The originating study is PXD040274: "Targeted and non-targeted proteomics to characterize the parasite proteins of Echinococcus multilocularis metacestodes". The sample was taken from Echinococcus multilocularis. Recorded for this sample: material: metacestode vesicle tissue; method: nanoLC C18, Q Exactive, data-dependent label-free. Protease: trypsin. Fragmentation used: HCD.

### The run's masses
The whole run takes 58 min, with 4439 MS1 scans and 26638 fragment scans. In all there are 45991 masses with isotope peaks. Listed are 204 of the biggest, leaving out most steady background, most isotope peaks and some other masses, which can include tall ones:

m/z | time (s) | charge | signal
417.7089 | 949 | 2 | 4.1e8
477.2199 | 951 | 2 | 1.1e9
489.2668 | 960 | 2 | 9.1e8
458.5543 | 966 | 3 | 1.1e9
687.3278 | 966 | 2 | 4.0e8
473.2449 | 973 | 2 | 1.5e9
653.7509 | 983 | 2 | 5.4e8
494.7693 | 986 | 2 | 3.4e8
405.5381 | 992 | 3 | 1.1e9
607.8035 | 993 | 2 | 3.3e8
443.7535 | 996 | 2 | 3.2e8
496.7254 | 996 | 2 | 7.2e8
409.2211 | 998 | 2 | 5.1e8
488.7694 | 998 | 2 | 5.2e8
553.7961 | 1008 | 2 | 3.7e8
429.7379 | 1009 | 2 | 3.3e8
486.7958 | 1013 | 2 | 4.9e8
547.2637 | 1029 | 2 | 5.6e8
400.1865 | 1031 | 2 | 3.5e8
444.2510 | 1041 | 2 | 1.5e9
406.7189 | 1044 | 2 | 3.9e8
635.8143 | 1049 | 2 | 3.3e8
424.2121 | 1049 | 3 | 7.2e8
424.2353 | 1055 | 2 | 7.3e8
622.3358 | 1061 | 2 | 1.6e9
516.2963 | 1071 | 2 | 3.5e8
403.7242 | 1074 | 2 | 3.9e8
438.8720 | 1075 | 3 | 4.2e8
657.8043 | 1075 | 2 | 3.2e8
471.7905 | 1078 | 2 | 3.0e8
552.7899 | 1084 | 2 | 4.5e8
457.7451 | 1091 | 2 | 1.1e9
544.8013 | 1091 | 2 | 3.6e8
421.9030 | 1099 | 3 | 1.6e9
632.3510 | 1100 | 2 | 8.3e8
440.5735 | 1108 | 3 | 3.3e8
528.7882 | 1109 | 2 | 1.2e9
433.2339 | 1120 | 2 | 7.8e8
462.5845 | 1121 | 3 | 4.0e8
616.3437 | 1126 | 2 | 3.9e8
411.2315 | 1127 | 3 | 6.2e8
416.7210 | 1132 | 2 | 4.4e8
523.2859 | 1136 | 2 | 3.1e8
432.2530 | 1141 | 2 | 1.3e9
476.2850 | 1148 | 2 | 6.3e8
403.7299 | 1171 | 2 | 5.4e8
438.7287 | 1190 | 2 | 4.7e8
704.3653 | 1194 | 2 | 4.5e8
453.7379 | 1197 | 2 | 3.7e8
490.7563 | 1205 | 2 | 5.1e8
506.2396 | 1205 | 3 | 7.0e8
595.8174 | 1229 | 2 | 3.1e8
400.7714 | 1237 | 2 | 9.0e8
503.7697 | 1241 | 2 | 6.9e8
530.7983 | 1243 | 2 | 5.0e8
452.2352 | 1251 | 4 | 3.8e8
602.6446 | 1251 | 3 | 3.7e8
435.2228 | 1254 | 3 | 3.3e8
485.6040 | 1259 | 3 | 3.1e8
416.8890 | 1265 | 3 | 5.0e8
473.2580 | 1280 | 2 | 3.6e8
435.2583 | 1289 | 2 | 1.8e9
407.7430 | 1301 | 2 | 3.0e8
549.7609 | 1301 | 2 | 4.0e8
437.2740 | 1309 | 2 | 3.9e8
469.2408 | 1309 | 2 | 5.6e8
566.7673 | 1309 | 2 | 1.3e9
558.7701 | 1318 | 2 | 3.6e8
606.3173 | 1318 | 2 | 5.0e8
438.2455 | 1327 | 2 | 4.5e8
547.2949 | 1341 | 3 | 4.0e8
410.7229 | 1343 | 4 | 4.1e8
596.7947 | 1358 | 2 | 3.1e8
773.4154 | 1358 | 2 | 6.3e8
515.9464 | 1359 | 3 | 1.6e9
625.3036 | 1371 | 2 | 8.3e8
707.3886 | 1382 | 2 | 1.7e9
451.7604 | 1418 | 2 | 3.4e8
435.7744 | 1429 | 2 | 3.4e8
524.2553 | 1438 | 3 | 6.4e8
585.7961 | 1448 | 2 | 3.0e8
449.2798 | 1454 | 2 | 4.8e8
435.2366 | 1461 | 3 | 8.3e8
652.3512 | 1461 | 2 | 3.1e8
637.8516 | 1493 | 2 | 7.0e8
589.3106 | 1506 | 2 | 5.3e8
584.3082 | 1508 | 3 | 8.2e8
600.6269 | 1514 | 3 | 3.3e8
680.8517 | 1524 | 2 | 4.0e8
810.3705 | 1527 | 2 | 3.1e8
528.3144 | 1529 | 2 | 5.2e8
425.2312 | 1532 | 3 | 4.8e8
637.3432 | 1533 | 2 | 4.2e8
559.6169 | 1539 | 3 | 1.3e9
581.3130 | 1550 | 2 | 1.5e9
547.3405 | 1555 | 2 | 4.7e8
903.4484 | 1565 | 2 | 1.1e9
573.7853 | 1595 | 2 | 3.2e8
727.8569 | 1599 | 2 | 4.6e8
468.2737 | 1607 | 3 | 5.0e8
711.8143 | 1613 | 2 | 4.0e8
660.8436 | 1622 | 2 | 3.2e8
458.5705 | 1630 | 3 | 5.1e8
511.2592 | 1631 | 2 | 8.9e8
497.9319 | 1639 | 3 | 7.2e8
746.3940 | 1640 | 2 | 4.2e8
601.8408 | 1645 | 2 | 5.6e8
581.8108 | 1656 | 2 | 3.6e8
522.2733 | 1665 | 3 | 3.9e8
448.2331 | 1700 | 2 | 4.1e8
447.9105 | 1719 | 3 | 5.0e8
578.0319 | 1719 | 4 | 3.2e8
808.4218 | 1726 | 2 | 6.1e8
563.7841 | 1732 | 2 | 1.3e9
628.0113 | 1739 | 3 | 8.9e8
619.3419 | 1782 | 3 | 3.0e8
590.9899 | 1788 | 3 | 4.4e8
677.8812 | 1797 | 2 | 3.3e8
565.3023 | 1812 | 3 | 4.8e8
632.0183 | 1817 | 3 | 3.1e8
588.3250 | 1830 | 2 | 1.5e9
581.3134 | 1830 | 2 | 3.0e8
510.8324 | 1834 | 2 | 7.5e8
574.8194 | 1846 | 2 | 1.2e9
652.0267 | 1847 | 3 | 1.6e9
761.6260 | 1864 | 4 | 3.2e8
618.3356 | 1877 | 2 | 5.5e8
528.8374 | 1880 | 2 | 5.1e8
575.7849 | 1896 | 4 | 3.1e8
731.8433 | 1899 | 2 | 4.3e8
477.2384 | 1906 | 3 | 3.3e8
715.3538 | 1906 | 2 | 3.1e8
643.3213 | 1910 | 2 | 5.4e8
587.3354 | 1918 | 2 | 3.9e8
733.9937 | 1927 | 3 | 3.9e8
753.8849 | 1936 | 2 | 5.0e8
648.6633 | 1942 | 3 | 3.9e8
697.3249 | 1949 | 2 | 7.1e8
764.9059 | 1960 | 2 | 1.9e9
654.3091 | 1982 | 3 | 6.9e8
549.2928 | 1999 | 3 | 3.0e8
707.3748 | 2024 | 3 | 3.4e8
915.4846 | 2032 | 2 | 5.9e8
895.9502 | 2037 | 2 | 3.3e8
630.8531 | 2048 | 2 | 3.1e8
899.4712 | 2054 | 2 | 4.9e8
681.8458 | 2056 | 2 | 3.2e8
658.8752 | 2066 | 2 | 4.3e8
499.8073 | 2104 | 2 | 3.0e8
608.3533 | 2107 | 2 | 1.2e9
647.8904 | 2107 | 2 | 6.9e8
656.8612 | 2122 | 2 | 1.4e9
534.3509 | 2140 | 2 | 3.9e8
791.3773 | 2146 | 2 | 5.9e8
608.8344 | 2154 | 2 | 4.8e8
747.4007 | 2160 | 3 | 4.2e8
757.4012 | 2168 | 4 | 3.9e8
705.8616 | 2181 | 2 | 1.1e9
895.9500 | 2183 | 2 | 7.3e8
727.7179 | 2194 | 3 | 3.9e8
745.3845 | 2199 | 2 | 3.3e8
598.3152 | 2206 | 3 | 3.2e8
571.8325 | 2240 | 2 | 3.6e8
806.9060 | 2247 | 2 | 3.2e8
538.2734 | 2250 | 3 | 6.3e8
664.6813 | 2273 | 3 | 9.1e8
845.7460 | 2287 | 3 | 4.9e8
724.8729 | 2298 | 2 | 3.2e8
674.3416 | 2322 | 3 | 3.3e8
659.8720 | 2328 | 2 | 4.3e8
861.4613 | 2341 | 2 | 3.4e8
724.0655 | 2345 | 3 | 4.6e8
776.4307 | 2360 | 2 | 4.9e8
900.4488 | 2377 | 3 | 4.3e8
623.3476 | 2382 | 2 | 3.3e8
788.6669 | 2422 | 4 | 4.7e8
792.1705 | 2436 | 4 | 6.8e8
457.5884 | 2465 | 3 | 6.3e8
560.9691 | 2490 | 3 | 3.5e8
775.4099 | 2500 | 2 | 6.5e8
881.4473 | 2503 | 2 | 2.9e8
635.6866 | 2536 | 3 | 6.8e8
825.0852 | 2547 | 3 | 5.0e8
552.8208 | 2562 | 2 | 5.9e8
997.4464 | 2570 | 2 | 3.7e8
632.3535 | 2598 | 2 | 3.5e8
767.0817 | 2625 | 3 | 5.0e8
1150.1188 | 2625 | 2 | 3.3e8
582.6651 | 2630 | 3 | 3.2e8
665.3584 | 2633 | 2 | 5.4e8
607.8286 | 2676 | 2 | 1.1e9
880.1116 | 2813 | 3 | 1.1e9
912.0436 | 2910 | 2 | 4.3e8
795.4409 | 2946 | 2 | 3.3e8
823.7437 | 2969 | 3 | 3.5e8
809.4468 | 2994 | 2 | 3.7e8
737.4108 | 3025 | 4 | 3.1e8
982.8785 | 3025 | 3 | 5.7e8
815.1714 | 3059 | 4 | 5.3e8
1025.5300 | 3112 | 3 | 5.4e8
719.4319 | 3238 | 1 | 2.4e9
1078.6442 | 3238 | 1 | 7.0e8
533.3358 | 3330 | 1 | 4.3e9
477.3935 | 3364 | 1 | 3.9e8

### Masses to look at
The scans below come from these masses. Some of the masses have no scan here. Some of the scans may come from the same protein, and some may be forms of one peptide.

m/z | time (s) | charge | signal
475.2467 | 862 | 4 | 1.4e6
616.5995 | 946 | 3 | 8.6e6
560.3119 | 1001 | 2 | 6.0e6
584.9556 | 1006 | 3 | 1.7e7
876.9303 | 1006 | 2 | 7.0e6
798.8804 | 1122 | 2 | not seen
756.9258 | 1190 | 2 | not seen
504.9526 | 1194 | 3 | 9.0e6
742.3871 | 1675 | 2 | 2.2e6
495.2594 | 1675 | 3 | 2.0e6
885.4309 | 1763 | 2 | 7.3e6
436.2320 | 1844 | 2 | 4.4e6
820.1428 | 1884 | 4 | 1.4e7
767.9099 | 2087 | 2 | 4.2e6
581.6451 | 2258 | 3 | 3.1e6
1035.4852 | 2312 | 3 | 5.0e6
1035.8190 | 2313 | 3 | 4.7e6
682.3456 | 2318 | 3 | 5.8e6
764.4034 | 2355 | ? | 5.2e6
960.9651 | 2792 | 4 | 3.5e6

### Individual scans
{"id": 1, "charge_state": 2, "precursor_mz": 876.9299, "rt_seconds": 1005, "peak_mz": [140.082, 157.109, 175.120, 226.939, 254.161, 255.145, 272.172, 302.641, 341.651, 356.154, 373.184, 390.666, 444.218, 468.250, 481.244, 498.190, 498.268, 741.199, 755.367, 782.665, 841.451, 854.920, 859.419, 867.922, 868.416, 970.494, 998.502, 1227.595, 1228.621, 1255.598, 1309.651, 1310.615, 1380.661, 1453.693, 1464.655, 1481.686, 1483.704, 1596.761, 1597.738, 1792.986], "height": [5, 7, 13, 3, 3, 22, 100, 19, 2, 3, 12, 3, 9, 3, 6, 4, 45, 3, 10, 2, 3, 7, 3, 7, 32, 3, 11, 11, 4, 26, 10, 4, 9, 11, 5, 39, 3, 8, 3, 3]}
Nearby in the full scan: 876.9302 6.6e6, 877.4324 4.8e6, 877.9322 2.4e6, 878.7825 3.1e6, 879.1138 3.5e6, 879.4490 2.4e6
Candidates, best first:
#1 RSEAPQTVEQEPEPR, probability 99%
Protein: Ras GTPase activating protein binding protein 1 (EmuJ_000170000, A0A087W075)
Peak labels: 157.11 y1-18; 175.12 y1; 254.16 y2-18; 255.15 y2-17; 272.17 y2; 356.15 b3-17; 373.18 b3; 444.22 b4; 481.24 y4-17; 498.27 y4; 755.37 y6; 867.92 p-18^2; 868.42 p-17^2; 970.49 a9; 998.50 b9; 1227.60 a11; 1255.60 b11; 1309.65 y11; 1380.66 y12; 1453.69 a13; 1464.66 b13-17; 1481.69 b13; 1596.76 y14

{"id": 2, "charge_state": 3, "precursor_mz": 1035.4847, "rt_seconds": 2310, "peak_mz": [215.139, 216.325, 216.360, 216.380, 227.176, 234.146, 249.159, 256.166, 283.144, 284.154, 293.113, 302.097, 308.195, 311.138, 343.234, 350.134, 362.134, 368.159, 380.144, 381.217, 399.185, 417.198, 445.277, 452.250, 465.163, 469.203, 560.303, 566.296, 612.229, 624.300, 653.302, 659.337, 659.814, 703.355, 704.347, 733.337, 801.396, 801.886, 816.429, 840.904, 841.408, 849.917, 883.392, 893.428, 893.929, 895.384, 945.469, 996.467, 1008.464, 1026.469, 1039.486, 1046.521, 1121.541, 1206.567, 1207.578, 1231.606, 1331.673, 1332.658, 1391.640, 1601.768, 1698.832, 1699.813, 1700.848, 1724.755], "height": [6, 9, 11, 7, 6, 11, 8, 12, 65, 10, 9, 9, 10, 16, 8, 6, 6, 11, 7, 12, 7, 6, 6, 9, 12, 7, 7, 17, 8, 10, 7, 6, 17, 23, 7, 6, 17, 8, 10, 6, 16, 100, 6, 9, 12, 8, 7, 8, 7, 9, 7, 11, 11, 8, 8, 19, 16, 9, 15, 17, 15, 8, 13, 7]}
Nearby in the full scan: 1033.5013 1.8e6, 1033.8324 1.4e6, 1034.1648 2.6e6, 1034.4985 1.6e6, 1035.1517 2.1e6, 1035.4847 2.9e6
Candidates, best first:
#1 FYGEDSTLIYESPPIC[Carbamidomethyl]GQTEIHNAFSK with an M+1 precursor, probability 99%
Protein: Ras GTPase activating protein binding protein 1 (EmuJ_000170000, A0A087W075)
Peak labels: 215.14 internal TL; 227.18 internal LI; 234.15 y2; 283.14 a2; 293.11 internal YE; 302.10 internal GED; 308.20 internal PPI; 311.14 b2; 350.13 internal YGE; 362.13 internal YES-18; 368.16 b3; 380.14 internal YES; 381.22 y3; 417.20 internal DSTL; 452.25 y4; 465.16 internal YGED; 566.30 y5; 612.23 b5; 703.36 y6; 801.40 y14^2; 816.43 y7; 840.90 y15-18^2; 841.41 y15-17^2; 849.92 y15^2; 893.43 y16^2; 893.93 y16^2 M+1; 895.38 b8-18; 945.47 y8; 1008.46 b9-18; 1026.47 b9; 1039.49 y18^2; 1046.52 y9; 1231.61 y11; 1391.64 y12; 1601.77 y14; 1698.83 y15

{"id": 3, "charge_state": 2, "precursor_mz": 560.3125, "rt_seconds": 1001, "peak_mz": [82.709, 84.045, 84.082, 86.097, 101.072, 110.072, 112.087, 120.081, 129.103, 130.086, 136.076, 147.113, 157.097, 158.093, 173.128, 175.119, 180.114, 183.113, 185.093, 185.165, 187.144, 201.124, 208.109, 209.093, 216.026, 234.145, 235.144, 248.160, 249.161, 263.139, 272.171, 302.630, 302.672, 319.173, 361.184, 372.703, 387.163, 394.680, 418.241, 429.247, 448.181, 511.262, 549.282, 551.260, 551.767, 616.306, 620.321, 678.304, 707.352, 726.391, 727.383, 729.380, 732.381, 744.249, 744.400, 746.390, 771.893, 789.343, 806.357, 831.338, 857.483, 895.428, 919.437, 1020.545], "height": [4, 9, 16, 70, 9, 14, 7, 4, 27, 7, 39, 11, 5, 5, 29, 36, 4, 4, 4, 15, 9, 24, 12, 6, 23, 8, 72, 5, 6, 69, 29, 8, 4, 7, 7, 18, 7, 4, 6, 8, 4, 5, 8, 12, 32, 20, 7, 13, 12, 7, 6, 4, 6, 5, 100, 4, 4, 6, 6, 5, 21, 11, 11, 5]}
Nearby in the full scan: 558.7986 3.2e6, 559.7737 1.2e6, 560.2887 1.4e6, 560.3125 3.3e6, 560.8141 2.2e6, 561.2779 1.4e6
Candidates, best first:
#1 VYIPARGESK, probability 99%
Protein: Ras GTPase activating protein binding protein 1 (EmuJ_000170000, A0A087W075)
Peak labels: 84.05 imm E-18; 84.08 imm K-17; 86.10 imm L/I; 112.09 imm R-17; 129.10 y1-18; 130.09 y1-17; 136.08 imm Y; 147.11 y1; 234.15 y2; 235.14 a2; 263.14 b2; 372.70 y7^2; 429.25 y8^2; 511.26 internal PARGE; 726.39 y7-18; 744.40 y7; 857.48 y8; 1020.55 y9
Apparently also in the isolation window: QPSTSAMVGSR [z=2] - 175.12 y1; 319.17 y3; 418.24 y4; 549.28 y5; 620.32 y6; 707.35 y7; 895.43 y9

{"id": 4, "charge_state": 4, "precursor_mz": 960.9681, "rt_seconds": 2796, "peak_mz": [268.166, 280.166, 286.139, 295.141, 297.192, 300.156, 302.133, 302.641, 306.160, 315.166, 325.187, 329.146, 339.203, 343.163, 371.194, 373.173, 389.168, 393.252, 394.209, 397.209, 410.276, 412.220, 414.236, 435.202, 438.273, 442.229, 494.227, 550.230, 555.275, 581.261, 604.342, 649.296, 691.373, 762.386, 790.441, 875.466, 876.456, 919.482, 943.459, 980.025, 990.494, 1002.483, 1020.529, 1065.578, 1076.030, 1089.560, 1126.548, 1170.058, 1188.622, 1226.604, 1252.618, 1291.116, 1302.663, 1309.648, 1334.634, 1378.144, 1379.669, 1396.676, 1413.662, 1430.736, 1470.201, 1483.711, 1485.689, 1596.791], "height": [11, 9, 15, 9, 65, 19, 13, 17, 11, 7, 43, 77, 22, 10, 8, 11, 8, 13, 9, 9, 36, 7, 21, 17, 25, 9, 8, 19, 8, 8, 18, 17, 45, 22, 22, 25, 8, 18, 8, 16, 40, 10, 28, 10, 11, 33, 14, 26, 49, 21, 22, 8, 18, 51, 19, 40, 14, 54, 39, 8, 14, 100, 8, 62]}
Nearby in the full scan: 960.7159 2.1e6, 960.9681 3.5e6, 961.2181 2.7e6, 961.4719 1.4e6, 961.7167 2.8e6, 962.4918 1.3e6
Candidates, best first:
#1 VDNLSSVDALASSELSTFFC[Carbamidomethyl]HEKNPATEVSGTALSR with an M+1 precursor, probability 99%
Protein: E3 ubiquitin-protein ligase E3D (EmuJ_000902800, A0A068Y9B5)
Peak labels: 286.14 internal VDA; 300.16 internal DAL; 302.13 internal SVD; 315.17 internal NLS; 329.15 b3; 343.16 internal DNL; 371.19 internal DALA; 373.17 internal SVDA; 389.17 internal SSVD; 414.24 a4; 442.23 b4; 604.34 y6; 691.37 y7; 790.44 y8; 919.48 y9; 1002.48 y18^2; 1020.53 y10; 1126.55 y20^2; 1170.06 y21^2; 1188.62 y12; 1226.60 y22^2; 1291.12 y23^2; 1302.66 y13; 1334.63 y24^2; 1378.14 y25^2; 1413.66 y26^2; 1470.20 y27^2; 1483.71 b15-18

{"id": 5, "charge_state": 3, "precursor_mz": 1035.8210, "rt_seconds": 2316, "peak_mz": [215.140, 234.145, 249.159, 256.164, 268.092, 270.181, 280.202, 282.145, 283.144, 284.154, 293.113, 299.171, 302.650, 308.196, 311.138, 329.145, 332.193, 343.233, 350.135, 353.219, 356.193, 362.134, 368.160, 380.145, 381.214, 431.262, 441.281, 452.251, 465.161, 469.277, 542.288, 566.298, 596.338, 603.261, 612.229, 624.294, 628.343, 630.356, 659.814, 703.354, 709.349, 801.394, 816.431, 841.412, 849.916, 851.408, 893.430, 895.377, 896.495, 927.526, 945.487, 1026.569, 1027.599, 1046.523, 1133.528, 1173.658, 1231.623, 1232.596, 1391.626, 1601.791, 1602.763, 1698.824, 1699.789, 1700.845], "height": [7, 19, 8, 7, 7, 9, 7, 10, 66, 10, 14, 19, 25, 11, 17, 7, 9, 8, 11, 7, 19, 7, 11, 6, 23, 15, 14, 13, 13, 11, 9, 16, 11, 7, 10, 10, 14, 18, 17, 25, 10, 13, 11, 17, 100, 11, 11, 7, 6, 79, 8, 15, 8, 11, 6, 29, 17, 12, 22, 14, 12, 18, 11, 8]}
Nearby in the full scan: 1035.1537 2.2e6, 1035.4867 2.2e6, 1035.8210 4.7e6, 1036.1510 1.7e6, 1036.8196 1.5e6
Candidates, best first:
#1 FYGEDSTLIYESPPIC[Carbamidomethyl]GQTEIHNAFSK with an M+2 precursor, probability 99%
Protein: Ras GTPase activating protein binding protein 1 (EmuJ_000170000, A0A087W075)
Peak labels: 215.14 internal TL; 234.15 y2; 282.15 internal SPP; 283.14 a2; 293.11 internal YE; 308.20 internal PPI; 311.14 b2; 350.14 internal YGE; 362.13 internal YES-18; 368.16 b3; 380.15 internal YES; 381.21 y3; 452.25 y4; 465.16 internal YGED; 566.30 y5; 612.23 b5; 703.35 y6; 801.39 y14^2; 816.43 y7; 841.41 y15-17^2; 849.92 y15^2; 893.43 y16^2; 895.38 b8-18; 945.49 y8; 1046.52 y9; 1231.62 y11; 1391.63 y12; 1601.79 y14; 1698.82 y15

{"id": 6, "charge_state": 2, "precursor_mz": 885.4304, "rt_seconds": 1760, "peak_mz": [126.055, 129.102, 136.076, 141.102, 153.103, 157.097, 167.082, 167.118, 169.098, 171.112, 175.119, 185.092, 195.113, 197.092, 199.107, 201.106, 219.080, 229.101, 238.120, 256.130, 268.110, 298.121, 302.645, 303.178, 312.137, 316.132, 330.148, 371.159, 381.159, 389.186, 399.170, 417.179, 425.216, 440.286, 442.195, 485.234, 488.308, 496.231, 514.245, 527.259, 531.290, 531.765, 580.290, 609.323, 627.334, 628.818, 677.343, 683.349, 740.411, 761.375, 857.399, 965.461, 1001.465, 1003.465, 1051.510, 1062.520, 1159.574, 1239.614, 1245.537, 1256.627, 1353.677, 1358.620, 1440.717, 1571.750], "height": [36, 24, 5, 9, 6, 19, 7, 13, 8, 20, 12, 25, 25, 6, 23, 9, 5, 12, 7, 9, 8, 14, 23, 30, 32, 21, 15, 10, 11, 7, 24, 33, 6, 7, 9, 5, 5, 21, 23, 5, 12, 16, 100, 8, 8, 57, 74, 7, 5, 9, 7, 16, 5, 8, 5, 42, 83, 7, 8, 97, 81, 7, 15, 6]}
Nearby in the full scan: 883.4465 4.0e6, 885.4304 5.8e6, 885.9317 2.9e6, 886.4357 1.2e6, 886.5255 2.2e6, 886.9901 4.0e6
Candidates, best first:
#1 MPTSNVEQLEPHYPK, probability 90%
Protein: Leucine rich repeat containing protein 16C (EmuJ_000685100, A0A068YAL7)
Peak labels: 129.10 y1-18; 136.08 imm Y; 201.11 a2; 229.10 b2; 312.14 b3-18; 330.15 b3; 389.19 a4; 399.17 b4-18; 417.18 b4; 527.26 y4-17; 677.34 y11^2; 1353.68 y11; 1440.72 y12

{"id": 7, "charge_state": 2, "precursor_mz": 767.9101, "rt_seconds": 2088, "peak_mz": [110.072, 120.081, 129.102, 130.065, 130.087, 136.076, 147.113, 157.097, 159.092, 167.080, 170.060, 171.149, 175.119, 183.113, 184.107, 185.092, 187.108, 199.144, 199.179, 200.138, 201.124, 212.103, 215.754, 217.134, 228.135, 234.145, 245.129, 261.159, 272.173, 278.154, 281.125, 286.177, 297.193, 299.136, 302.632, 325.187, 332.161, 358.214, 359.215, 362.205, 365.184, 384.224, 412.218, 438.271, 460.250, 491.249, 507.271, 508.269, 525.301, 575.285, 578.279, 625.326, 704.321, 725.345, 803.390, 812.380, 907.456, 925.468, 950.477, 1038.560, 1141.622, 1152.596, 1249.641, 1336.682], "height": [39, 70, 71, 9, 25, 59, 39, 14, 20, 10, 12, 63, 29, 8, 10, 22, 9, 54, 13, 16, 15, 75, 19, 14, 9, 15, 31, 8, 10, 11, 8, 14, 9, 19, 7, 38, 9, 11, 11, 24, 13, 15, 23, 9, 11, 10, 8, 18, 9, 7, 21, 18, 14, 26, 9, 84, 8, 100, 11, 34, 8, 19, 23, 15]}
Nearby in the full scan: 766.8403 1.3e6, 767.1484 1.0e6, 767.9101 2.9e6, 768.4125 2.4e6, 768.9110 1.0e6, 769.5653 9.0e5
Candidates, best first:
#1 VVSPNILSFSEGASK, probability 99%
Protein: E3 ubiquitin-protein ligase E3D (EmuJ_000902800, A0A068Y9B5)
Peak labels: 120.08 imm F; 129.10 y1-18; 130.09 y1-17; 147.11 y1; 157.10 internal SP-28; 167.08 internal SP-18; 171.15 a2; 183.11 internal LS-18; 184.11 internal PN-28; 185.09 internal SP; 187.11 internal VS; 199.14 b2; 200.14 internal NI-28; 201.12 internal LS; 212.10 internal PN; 228.14 internal NI; 234.15 y2; 281.13 internal SPN-18; 286.18 b3; 299.14 internal SPN; 325.19 internal PNI; 362.21 y4; 412.22 internal SPNI; 438.27 internal PNIL; 491.25 y5; 525.30 internal PNILS; 578.28 y6; 625.33 y12^2; 725.35 y7; 812.38 y8; 907.46 y9-18; 925.47 y9; 1038.56 y10; 1152.60 y11; 1249.64 y12; 1336.68 y13

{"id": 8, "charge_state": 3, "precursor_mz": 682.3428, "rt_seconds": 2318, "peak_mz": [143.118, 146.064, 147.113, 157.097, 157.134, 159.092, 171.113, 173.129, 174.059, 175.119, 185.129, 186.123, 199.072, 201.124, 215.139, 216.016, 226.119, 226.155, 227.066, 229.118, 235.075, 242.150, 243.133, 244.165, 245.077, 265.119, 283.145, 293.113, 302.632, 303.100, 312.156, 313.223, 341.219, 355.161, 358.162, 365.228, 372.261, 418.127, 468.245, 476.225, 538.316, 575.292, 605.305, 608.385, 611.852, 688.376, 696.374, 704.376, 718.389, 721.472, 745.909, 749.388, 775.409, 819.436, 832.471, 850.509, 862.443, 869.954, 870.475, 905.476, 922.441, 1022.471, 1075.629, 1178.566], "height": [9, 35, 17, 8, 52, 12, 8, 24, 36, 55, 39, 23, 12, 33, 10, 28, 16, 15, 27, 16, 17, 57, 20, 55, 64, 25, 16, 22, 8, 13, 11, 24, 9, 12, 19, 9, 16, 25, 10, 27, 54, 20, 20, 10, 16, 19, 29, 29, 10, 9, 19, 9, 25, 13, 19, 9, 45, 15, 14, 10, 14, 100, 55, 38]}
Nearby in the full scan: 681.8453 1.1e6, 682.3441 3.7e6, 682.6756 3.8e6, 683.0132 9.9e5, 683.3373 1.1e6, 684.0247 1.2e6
Candidates, best first:
#1 [Acetyl]-MEDIEYFPQELHVKPK, probability 99%
Protein: Trafficking protein particle complex subunit 11 (EmuJ_000253700, A0A087W286)
Peak labels: 146.06 a1; 147.11 y1; 174.06 b1; 226.16 y2-18; 244.17 y2; 303.10 b2; 355.16 internal PQE; 358.16 internal EDI; 365.23 internal HVK; 372.26 y3; 418.13 b3; 468.25 internal PQEL; 538.32 y9^2; 605.31 internal PQELH; 608.39 y5; 611.85 y10^2; 704.38 internal PQELHV; 721.47 y6; 749.39 y12-17^2; 850.51 y7; 1075.63 y9
Apparently also in the isolation window: ALGVC[Carbamidomethyl]SSLVWDR [z=2] - 175.12 y1; 185.13 b2; 242.15 b3; 341.22 b4; 476.23 y3; 575.29 y4; 688.38 y5; 775.41 y6; 862.44 y7; 1022.47 y8; 1178.57 y10

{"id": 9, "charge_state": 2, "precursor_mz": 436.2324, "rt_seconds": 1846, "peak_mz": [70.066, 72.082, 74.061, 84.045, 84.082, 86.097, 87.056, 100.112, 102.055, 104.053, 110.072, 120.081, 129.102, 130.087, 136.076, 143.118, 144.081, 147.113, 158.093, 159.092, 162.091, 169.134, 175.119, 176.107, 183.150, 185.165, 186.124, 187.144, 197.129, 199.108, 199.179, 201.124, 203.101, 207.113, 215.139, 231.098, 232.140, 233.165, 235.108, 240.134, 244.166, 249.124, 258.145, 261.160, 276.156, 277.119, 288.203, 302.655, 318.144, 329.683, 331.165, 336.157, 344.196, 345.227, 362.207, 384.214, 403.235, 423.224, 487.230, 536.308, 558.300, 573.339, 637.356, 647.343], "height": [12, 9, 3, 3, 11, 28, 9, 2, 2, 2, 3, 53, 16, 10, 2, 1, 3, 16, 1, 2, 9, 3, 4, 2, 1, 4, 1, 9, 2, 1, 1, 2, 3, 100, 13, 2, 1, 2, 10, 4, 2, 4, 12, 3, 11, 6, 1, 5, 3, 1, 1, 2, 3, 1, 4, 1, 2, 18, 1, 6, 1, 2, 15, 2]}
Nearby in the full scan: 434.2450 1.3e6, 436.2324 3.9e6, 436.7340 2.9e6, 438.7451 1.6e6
Candidates, best first:
#1 SFTLFEK, probability 99%
Protein: Ras GTPase activating protein binding protein 1 (EmuJ_000170000, A0A087W075)
Peak labels: 74.06 imm T; 84.05 imm E-18; 84.08 imm K-17; 86.10 imm L/I; 102.06 imm E; 120.08 imm F; 129.10 y1-18; 130.09 y1-17; 147.11 y1; 187.14 internal TL-28; 197.13 internal TL-18; 207.11 a2; 215.14 internal TL; 233.17 internal LF-28; 235.11 b2; 249.12 internal FT; 258.15 y2-18; 261.16 internal LF; 276.16 y2; 277.12 internal FE; 318.14 b3-18; 336.16 b3; 344.20 internal FTL-18; 362.21 internal FTL; 423.22 y3; 536.31 y4; 637.36 y5

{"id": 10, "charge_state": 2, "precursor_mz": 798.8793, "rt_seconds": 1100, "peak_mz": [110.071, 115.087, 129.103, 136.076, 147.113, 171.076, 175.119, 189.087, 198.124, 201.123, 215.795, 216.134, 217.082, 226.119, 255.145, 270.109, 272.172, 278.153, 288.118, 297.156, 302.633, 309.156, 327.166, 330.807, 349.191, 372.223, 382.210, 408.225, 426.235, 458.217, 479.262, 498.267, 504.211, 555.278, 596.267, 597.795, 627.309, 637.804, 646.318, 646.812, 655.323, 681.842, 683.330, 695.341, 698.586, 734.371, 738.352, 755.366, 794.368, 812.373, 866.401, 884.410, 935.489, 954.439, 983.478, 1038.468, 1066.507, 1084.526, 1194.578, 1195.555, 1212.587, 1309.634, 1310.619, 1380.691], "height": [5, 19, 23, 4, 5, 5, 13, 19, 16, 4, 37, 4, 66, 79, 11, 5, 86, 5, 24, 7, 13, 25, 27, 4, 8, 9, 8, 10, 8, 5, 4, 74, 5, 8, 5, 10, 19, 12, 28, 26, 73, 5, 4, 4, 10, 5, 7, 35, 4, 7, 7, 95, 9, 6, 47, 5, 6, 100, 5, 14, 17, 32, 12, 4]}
Compared with scan 1, this peptide measures about 156.10 Da lighter. Shared peaks include that scan's y1, y2, y4, y6 and y11. Moved by the same mass: scan 1's b3 to 217.08 (b2 here), b4 to 288.12 (b3 here).
Candidates, best first:
#1 SEAPQTVEQEPEPR, probability 99%
Protein: Ras GTPase activating protein binding protein 1 (EmuJ_000170000, A0A087W075)
Peak labels: 175.12 y1; 189.09 a2; 198.12 internal PQ-28; 201.12 internal TV; 217.08 b2; 226.12 internal PQ; 255.15 y2-17; 270.11 b3-18; 272.17 y2; 288.12 b3; 297.16 internal APQ; 309.16 internal PQT-18; 327.17 internal PQT; 426.24 internal PQTV; 498.27 y4; 555.28 internal PQTVE; 596.27 b6-18; 597.80 y10-18^2; 627.31 y5; 646.32 y11-18^2; 646.81 y11-17^2; 655.32 y11^2; 681.84 y12-18^2; 695.34 b7-18; 755.37 y6; 866.40 y7-18; 884.41 y7; 983.48 y8; 1066.51 y9-18; 1084.53 y9; 1194.58 y10-18; 1195.56 y10-17; 1212.59 y10; 1309.63 y11

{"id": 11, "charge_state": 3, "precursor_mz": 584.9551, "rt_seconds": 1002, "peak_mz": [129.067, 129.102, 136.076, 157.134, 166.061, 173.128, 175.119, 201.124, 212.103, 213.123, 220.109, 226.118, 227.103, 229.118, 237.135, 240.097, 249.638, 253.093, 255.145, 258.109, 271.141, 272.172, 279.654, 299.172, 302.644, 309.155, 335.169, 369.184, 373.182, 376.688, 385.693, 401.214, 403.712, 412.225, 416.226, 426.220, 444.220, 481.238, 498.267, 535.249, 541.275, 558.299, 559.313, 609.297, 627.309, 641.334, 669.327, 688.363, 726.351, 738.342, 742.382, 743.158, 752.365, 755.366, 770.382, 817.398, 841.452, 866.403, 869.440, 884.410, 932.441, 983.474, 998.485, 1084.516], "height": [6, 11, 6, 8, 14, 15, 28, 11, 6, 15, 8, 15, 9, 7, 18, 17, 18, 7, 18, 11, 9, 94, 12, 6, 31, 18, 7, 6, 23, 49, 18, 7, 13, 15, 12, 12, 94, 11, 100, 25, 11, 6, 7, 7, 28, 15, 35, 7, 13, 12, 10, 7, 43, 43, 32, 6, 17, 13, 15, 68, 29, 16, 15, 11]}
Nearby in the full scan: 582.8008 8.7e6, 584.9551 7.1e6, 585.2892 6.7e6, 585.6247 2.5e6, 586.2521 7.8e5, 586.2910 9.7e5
Same neutral mass as scan 1, at another charge and at about the same time. Shared peaks include scan 1's b3, b4, b9, y1, y2, y4 and y6.
Candidates, best first:
#1 RSEAPQTVEQEPEPR, probability 99%
Protein: Ras GTPase activating protein binding protein 1 (EmuJ_000170000, A0A087W075)
Peak labels: 173.13 internal TV-28; 175.12 y1; 201.12 internal TV; 226.12 internal PQ; 227.10 internal EP; 229.12 internal VE; 240.10 internal EQ-18; 249.64 y4^2; 255.15 y2-17; 258.11 internal EQ; 271.14 b5^2; 272.17 y2; 335.17 b6^2; 369.18 y6-18^2; 373.18 b3; 376.69 b7-18^2; 385.69 b7^2; 401.21 y3; 416.23 a4; 426.22 b8-18^2; 444.22 b4; 481.24 y4-17; 498.27 y4; 541.28 b5; 609.30 y5-18; 627.31 y5; 641.33 a6; 669.33 b6; 738.34 y6-17; 742.38 a7; 752.37 b7-18; 755.37 y6; 770.38 b7; 841.45 a8; 866.40 y7-18; 869.44 b8; 884.41 y7; 983.47 y8; 998.49 b9; 1084.52 y9

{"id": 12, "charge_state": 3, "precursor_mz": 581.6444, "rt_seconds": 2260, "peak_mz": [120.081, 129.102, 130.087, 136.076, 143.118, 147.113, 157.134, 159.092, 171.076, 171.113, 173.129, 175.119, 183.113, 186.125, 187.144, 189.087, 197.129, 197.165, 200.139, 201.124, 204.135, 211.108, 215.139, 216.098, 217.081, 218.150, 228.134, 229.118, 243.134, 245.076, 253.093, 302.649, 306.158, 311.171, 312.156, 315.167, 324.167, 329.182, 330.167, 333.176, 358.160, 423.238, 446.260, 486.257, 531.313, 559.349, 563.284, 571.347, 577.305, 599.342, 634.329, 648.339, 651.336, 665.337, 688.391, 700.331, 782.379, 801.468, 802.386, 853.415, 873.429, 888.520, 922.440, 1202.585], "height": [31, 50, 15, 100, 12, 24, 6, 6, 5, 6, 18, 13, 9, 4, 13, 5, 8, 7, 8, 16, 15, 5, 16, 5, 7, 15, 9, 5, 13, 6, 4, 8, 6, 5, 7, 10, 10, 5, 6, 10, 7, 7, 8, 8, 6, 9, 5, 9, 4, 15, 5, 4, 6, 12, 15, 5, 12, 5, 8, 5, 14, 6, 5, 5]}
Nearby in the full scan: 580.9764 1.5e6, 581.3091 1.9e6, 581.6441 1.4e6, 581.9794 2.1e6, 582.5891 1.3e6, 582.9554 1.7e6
Candidates, best first:
#1 LNTIVDTIAHFQQSR, probability 99%
Protein: Ral guanine nucleotide exchange factor with pH (EmuJ_000425800, A0A068XXT1)
Peak labels: 120.08 imm F; 175.12 y1; 200.14 a2; 211.11 b2-17; 228.13 b2; 311.17 b3-18; 312.16 b3-17; 324.17 y5-18^2; 329.18 b3; 330.17 internal DTI; 333.18 y5^2; 423.24 internal TIAH; 651.34 y11^2; 665.34 y5; 802.39 y6; 873.43 y7; 1202.59 y10

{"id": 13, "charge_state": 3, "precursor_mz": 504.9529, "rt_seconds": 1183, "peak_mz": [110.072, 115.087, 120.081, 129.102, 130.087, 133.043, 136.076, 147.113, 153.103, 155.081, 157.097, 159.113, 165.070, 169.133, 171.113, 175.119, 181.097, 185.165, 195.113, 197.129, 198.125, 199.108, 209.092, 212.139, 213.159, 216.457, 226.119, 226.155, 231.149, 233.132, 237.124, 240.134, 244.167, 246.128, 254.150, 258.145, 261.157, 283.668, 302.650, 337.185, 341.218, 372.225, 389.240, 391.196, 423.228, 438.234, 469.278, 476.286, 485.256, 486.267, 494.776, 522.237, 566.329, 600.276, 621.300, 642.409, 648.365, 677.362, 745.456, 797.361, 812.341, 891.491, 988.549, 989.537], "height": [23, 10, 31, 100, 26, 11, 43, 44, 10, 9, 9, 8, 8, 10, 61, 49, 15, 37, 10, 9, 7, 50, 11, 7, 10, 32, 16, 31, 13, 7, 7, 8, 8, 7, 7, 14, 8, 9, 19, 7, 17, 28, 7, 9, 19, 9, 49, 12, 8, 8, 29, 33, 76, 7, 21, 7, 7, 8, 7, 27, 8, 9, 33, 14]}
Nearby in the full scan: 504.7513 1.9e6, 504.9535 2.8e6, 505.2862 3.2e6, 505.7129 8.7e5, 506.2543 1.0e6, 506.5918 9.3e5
Candidates, best first:
#1 TPTPKPPVEPPPQK, probability 99%
Protein: Ras GTPase activating protein binding protein 1 (EmuJ_000170000, A0A087W075)
Peak labels: 129.10 y1-18; 130.09 y1-17; 147.11 y1; 171.11 a2; 181.10 b2-18; 199.11 b2; 254.15 b5-18^2; 258.15 y2-17; 283.67 y5^2; 372.23 y3; 423.23 internal PPVE; 469.28 y4; 486.27 y9-17^2; 494.78 y9^2; 566.33 y5; 677.36 y6-18; 891.49 y8; 988.55 y9

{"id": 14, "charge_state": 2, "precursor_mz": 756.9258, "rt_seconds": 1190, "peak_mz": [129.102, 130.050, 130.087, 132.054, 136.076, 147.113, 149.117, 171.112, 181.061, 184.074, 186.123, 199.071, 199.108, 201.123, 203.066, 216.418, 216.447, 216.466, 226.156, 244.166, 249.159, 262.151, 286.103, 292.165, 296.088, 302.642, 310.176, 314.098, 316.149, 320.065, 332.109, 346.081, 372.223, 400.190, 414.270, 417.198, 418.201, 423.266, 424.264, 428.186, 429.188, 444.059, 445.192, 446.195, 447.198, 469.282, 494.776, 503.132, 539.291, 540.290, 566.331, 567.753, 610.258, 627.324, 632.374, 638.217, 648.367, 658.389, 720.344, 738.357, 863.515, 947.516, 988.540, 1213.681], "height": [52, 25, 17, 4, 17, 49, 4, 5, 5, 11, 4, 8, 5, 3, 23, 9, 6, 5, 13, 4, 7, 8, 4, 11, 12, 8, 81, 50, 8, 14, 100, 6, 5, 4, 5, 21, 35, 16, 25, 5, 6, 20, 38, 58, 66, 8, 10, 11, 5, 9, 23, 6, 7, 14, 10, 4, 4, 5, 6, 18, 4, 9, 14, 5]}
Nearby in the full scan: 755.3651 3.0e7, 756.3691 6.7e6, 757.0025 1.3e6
The same neutral mass as scan 13, at another charge and at about the same time. The peaks in common include scan 13's b2, y1, y3, y4, y5, y9 and y9^2.
Candidates, best first:
#1 TPTPKPPVEPPPQK, probability 90%
Protein: Ras GTPase activating protein binding protein 1 (EmuJ_000170000, A0A087W075)
Peak labels: 129.10 y1-18; 130.09 y1-17; 147.11 y1; 171.11 a2; 199.11 b2; 372.22 y3; 469.28 y4; 494.78 y9^2; 566.33 y5; 947.52 b9; 988.54 y9; 1213.68 y11

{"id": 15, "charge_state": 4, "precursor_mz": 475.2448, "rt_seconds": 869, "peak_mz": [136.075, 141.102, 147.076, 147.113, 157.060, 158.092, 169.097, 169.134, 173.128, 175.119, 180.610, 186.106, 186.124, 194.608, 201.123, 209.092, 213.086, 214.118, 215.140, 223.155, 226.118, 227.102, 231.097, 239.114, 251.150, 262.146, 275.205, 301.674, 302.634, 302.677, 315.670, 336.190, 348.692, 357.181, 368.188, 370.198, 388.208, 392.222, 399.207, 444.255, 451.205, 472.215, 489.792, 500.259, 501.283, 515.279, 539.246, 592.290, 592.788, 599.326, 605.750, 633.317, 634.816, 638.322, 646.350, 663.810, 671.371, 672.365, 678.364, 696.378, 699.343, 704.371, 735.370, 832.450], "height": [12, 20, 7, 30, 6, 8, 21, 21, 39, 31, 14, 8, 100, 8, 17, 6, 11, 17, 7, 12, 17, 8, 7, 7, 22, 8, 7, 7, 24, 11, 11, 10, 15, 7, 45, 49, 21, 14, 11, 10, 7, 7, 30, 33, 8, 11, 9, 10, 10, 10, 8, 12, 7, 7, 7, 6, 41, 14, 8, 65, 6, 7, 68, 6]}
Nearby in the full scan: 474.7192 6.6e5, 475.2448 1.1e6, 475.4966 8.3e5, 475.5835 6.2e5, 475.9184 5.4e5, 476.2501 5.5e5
Candidates, best first:
#1 HIHLETNDNKPVTHSR, probability 99%
Protein: Yth domain family protein 2 (EmuJ_001051000, A0A068YDE4)
Peak labels: 158.09 y1-17; 175.12 y1; 194.61 b3^2; 223.16 a2; 251.15 b2; 262.15 y2; 315.67 b5^2; 348.69 y6^2; 370.20 b3-18; 388.21 b3; 399.21 y3; 472.22 b8-17^2; 500.26 y4; 592.79 b10-18^2; 599.33 y5; 634.82 y11^2; 678.36 y6-18; 696.38 y6; 699.34 y12^2

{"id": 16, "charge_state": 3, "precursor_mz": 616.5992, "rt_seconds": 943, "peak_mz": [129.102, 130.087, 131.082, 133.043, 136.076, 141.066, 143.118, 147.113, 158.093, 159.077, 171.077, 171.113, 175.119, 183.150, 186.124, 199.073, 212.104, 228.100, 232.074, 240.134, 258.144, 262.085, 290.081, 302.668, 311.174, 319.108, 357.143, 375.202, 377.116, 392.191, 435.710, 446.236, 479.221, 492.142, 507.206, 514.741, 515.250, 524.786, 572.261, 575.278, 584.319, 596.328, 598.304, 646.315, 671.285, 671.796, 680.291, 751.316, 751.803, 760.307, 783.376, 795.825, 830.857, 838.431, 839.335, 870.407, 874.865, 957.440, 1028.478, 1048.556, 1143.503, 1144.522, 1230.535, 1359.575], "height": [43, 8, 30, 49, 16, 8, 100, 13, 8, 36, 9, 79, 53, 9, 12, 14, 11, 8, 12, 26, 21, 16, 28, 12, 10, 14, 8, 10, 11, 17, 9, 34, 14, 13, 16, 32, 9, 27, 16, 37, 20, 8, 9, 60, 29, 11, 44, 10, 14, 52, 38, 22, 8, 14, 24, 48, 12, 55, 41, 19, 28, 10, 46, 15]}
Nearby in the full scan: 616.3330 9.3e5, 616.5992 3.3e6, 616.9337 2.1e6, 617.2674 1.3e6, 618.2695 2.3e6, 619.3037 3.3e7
Candidates, best first:
#1 VASAC[Carbamidomethyl]ESDASSHAEAAER, probability 99%
Protein: E3 ubiquitin-protein ligase E3D (EmuJ_000902800, A0A068Y9B5)
Peak labels: 131.08 internal AS-28; 133.04 imm C(cam); 141.07 internal AS-18; 143.12 a2; 158.09 y1-17; 159.08 internal AS; 171.11 b2; 175.12 y1; 232.07 internal AC[Carbamidomethyl]; 240.13 b3-18; 258.14 b3; 262.09 internal C[Carbamidomethyl]E-28; 290.08 internal C[Carbamidomethyl]E; 311.17 b4-18; 319.11 internal SAC[Carbamidomethyl]; 375.20 y3; 377.12 internal C[Carbamidomethyl]ES; 392.19 y7^2; 435.71 y8^2; 446.24 y4; 479.22 y9^2; 492.14 internal C[Carbamidomethyl]ESD; 514.74 y10^2; 572.26 y11^2; 575.28 y5; 646.32 y6; 671.29 y13-18^2; 680.29 y13^2; 760.31 y14^2; 783.38 y7; 795.83 y15^2; 839.34 y16^2; 870.41 y8; 874.87 y17^2; 957.44 y9; 1028.48 y10; 1143.50 y11; 1230.54 y12; 1359.58 y13

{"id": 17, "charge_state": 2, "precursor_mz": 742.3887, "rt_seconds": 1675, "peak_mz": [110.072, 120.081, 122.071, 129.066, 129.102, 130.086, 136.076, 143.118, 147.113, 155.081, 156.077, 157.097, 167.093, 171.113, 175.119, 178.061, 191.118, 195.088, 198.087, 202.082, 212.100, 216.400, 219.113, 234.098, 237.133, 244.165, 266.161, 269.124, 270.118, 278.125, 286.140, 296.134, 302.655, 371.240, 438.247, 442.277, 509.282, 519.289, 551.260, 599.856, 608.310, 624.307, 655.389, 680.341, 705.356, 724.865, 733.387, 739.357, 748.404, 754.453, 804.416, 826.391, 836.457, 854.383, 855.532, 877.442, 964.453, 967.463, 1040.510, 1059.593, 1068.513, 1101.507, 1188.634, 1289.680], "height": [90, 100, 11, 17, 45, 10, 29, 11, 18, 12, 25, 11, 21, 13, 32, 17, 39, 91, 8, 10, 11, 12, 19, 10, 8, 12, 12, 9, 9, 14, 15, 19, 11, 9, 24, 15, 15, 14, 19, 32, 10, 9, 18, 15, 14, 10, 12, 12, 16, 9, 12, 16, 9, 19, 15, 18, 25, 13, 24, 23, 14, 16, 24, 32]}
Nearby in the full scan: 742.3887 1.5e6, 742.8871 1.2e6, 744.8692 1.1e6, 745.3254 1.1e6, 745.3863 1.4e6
Candidates, best first:
#1 GHTEGFTVGGVPVRA, probability 90%
Protein: E3 ubiquitin-protein ligase E3D (EmuJ_000902800, A0A068Y9B5)
Peak labels: 110.07 imm H; 120.08 imm F; 167.09 a2; 195.09 b2; 278.13 b3-18; 296.13 b3; 442.28 y4; 655.39 y7; 705.36 y14-17^2; 733.39 p-18^2; 754.45 y8; 1059.59 y11; 1188.63 y12; 1289.68 y13

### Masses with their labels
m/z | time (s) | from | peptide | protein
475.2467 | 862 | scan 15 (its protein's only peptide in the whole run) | HIHLETNDNKPVTHSR | Yth domain family protein 2 (A0A068YDE4) (rests on one peptide)
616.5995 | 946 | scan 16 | VASAC[Carbamidomethyl]ESDASSHAEAAER | E3 ubiquitin-protein ligase E3D (A0A068Y9B5)
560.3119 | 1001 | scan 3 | VYIPARGESK | Ras GTPase activating protein binding protein 1 (A0A087W075)
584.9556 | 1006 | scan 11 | RSEAPQTVEQEPEPR | Ras GTPase activating protein binding protein 1 (A0A087W075)
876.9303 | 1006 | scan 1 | RSEAPQTVEQEPEPR | Ras GTPase activating protein binding protein 1 (A0A087W075)
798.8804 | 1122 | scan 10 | SEAPQTVEQEPEPR | Ras GTPase activating protein binding protein 1 (A0A087W075)
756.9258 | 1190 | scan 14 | TPTPKPPVEPPPQK | Ras GTPase activating protein binding protein 1 (A0A087W075)
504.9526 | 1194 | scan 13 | TPTPKPPVEPPPQK | Ras GTPase activating protein binding protein 1 (A0A087W075)
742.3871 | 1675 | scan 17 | GHTEGFTVGGVPVRA | E3 ubiquitin-protein ligase E3D (A0A068Y9B5)
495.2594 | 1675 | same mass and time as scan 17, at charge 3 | GHTEGFTVGGVPVRA | E3 ubiquitin-protein ligase E3D (A0A068Y9B5)
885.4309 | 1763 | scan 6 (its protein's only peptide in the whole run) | MPTSNVEQLEPHYPK | Leucine rich repeat containing protein 16C (A0A068YAL7) (rests on one peptide)
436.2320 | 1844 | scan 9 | SFTLFEK | Ras GTPase activating protein binding protein 1 (A0A087W075)
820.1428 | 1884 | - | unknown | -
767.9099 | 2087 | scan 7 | VVSPNILSFSEGASK | E3 ubiquitin-protein ligase E3D (A0A068Y9B5)
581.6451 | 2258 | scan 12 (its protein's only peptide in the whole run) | LNTIVDTIAHFQQSR | Ral guanine nucleotide exchange factor with pH (A0A068XXT1) (rests on one peptide)
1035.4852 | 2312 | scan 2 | FYGEDSTLIYESPPIC[Carbamidomethyl]GQTEIHNAFSK with an M+1 precursor | Ras GTPase activating protein binding protein 1 (A0A087W075)
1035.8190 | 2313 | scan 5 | FYGEDSTLIYESPPIC[Carbamidomethyl]GQTEIHNAFSK with an M+2 precursor | Ras GTPase activating protein binding protein 1 (A0A087W075)
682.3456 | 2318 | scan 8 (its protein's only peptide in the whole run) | [Acetyl]-MEDIEYFPQELHVKPK | Trafficking protein particle complex subunit 11 (A0A087W286) (rests on one peptide)
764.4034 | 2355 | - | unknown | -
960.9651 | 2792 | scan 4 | VDNLSSVDALASSELSTFFC[Carbamidomethyl]HEKNPATEVSGTALSR with an M+1 precursor | E3 ubiquitin-protein ligase E3D (A0A068Y9B5)

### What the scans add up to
- Scans 1, 2, 3, 5, 9, 10, 11, 13 and 14: 6 peptides of Ras GTPase activating protein binding protein 1 (EmuJ_000170000, A0A087W075). These scans cover residues 47-73, 117-123, 141-150, 192-206 and 216-229 of its 412 residues.
- Scans 4, 7, 16 and 17: 4 peptides of E3 ubiquitin-protein ligase E3D (EmuJ_000902800, A0A068Y9B5). These scans cover residues 8-22, 97-132, 289-306 and 375-389 of its 389 residues.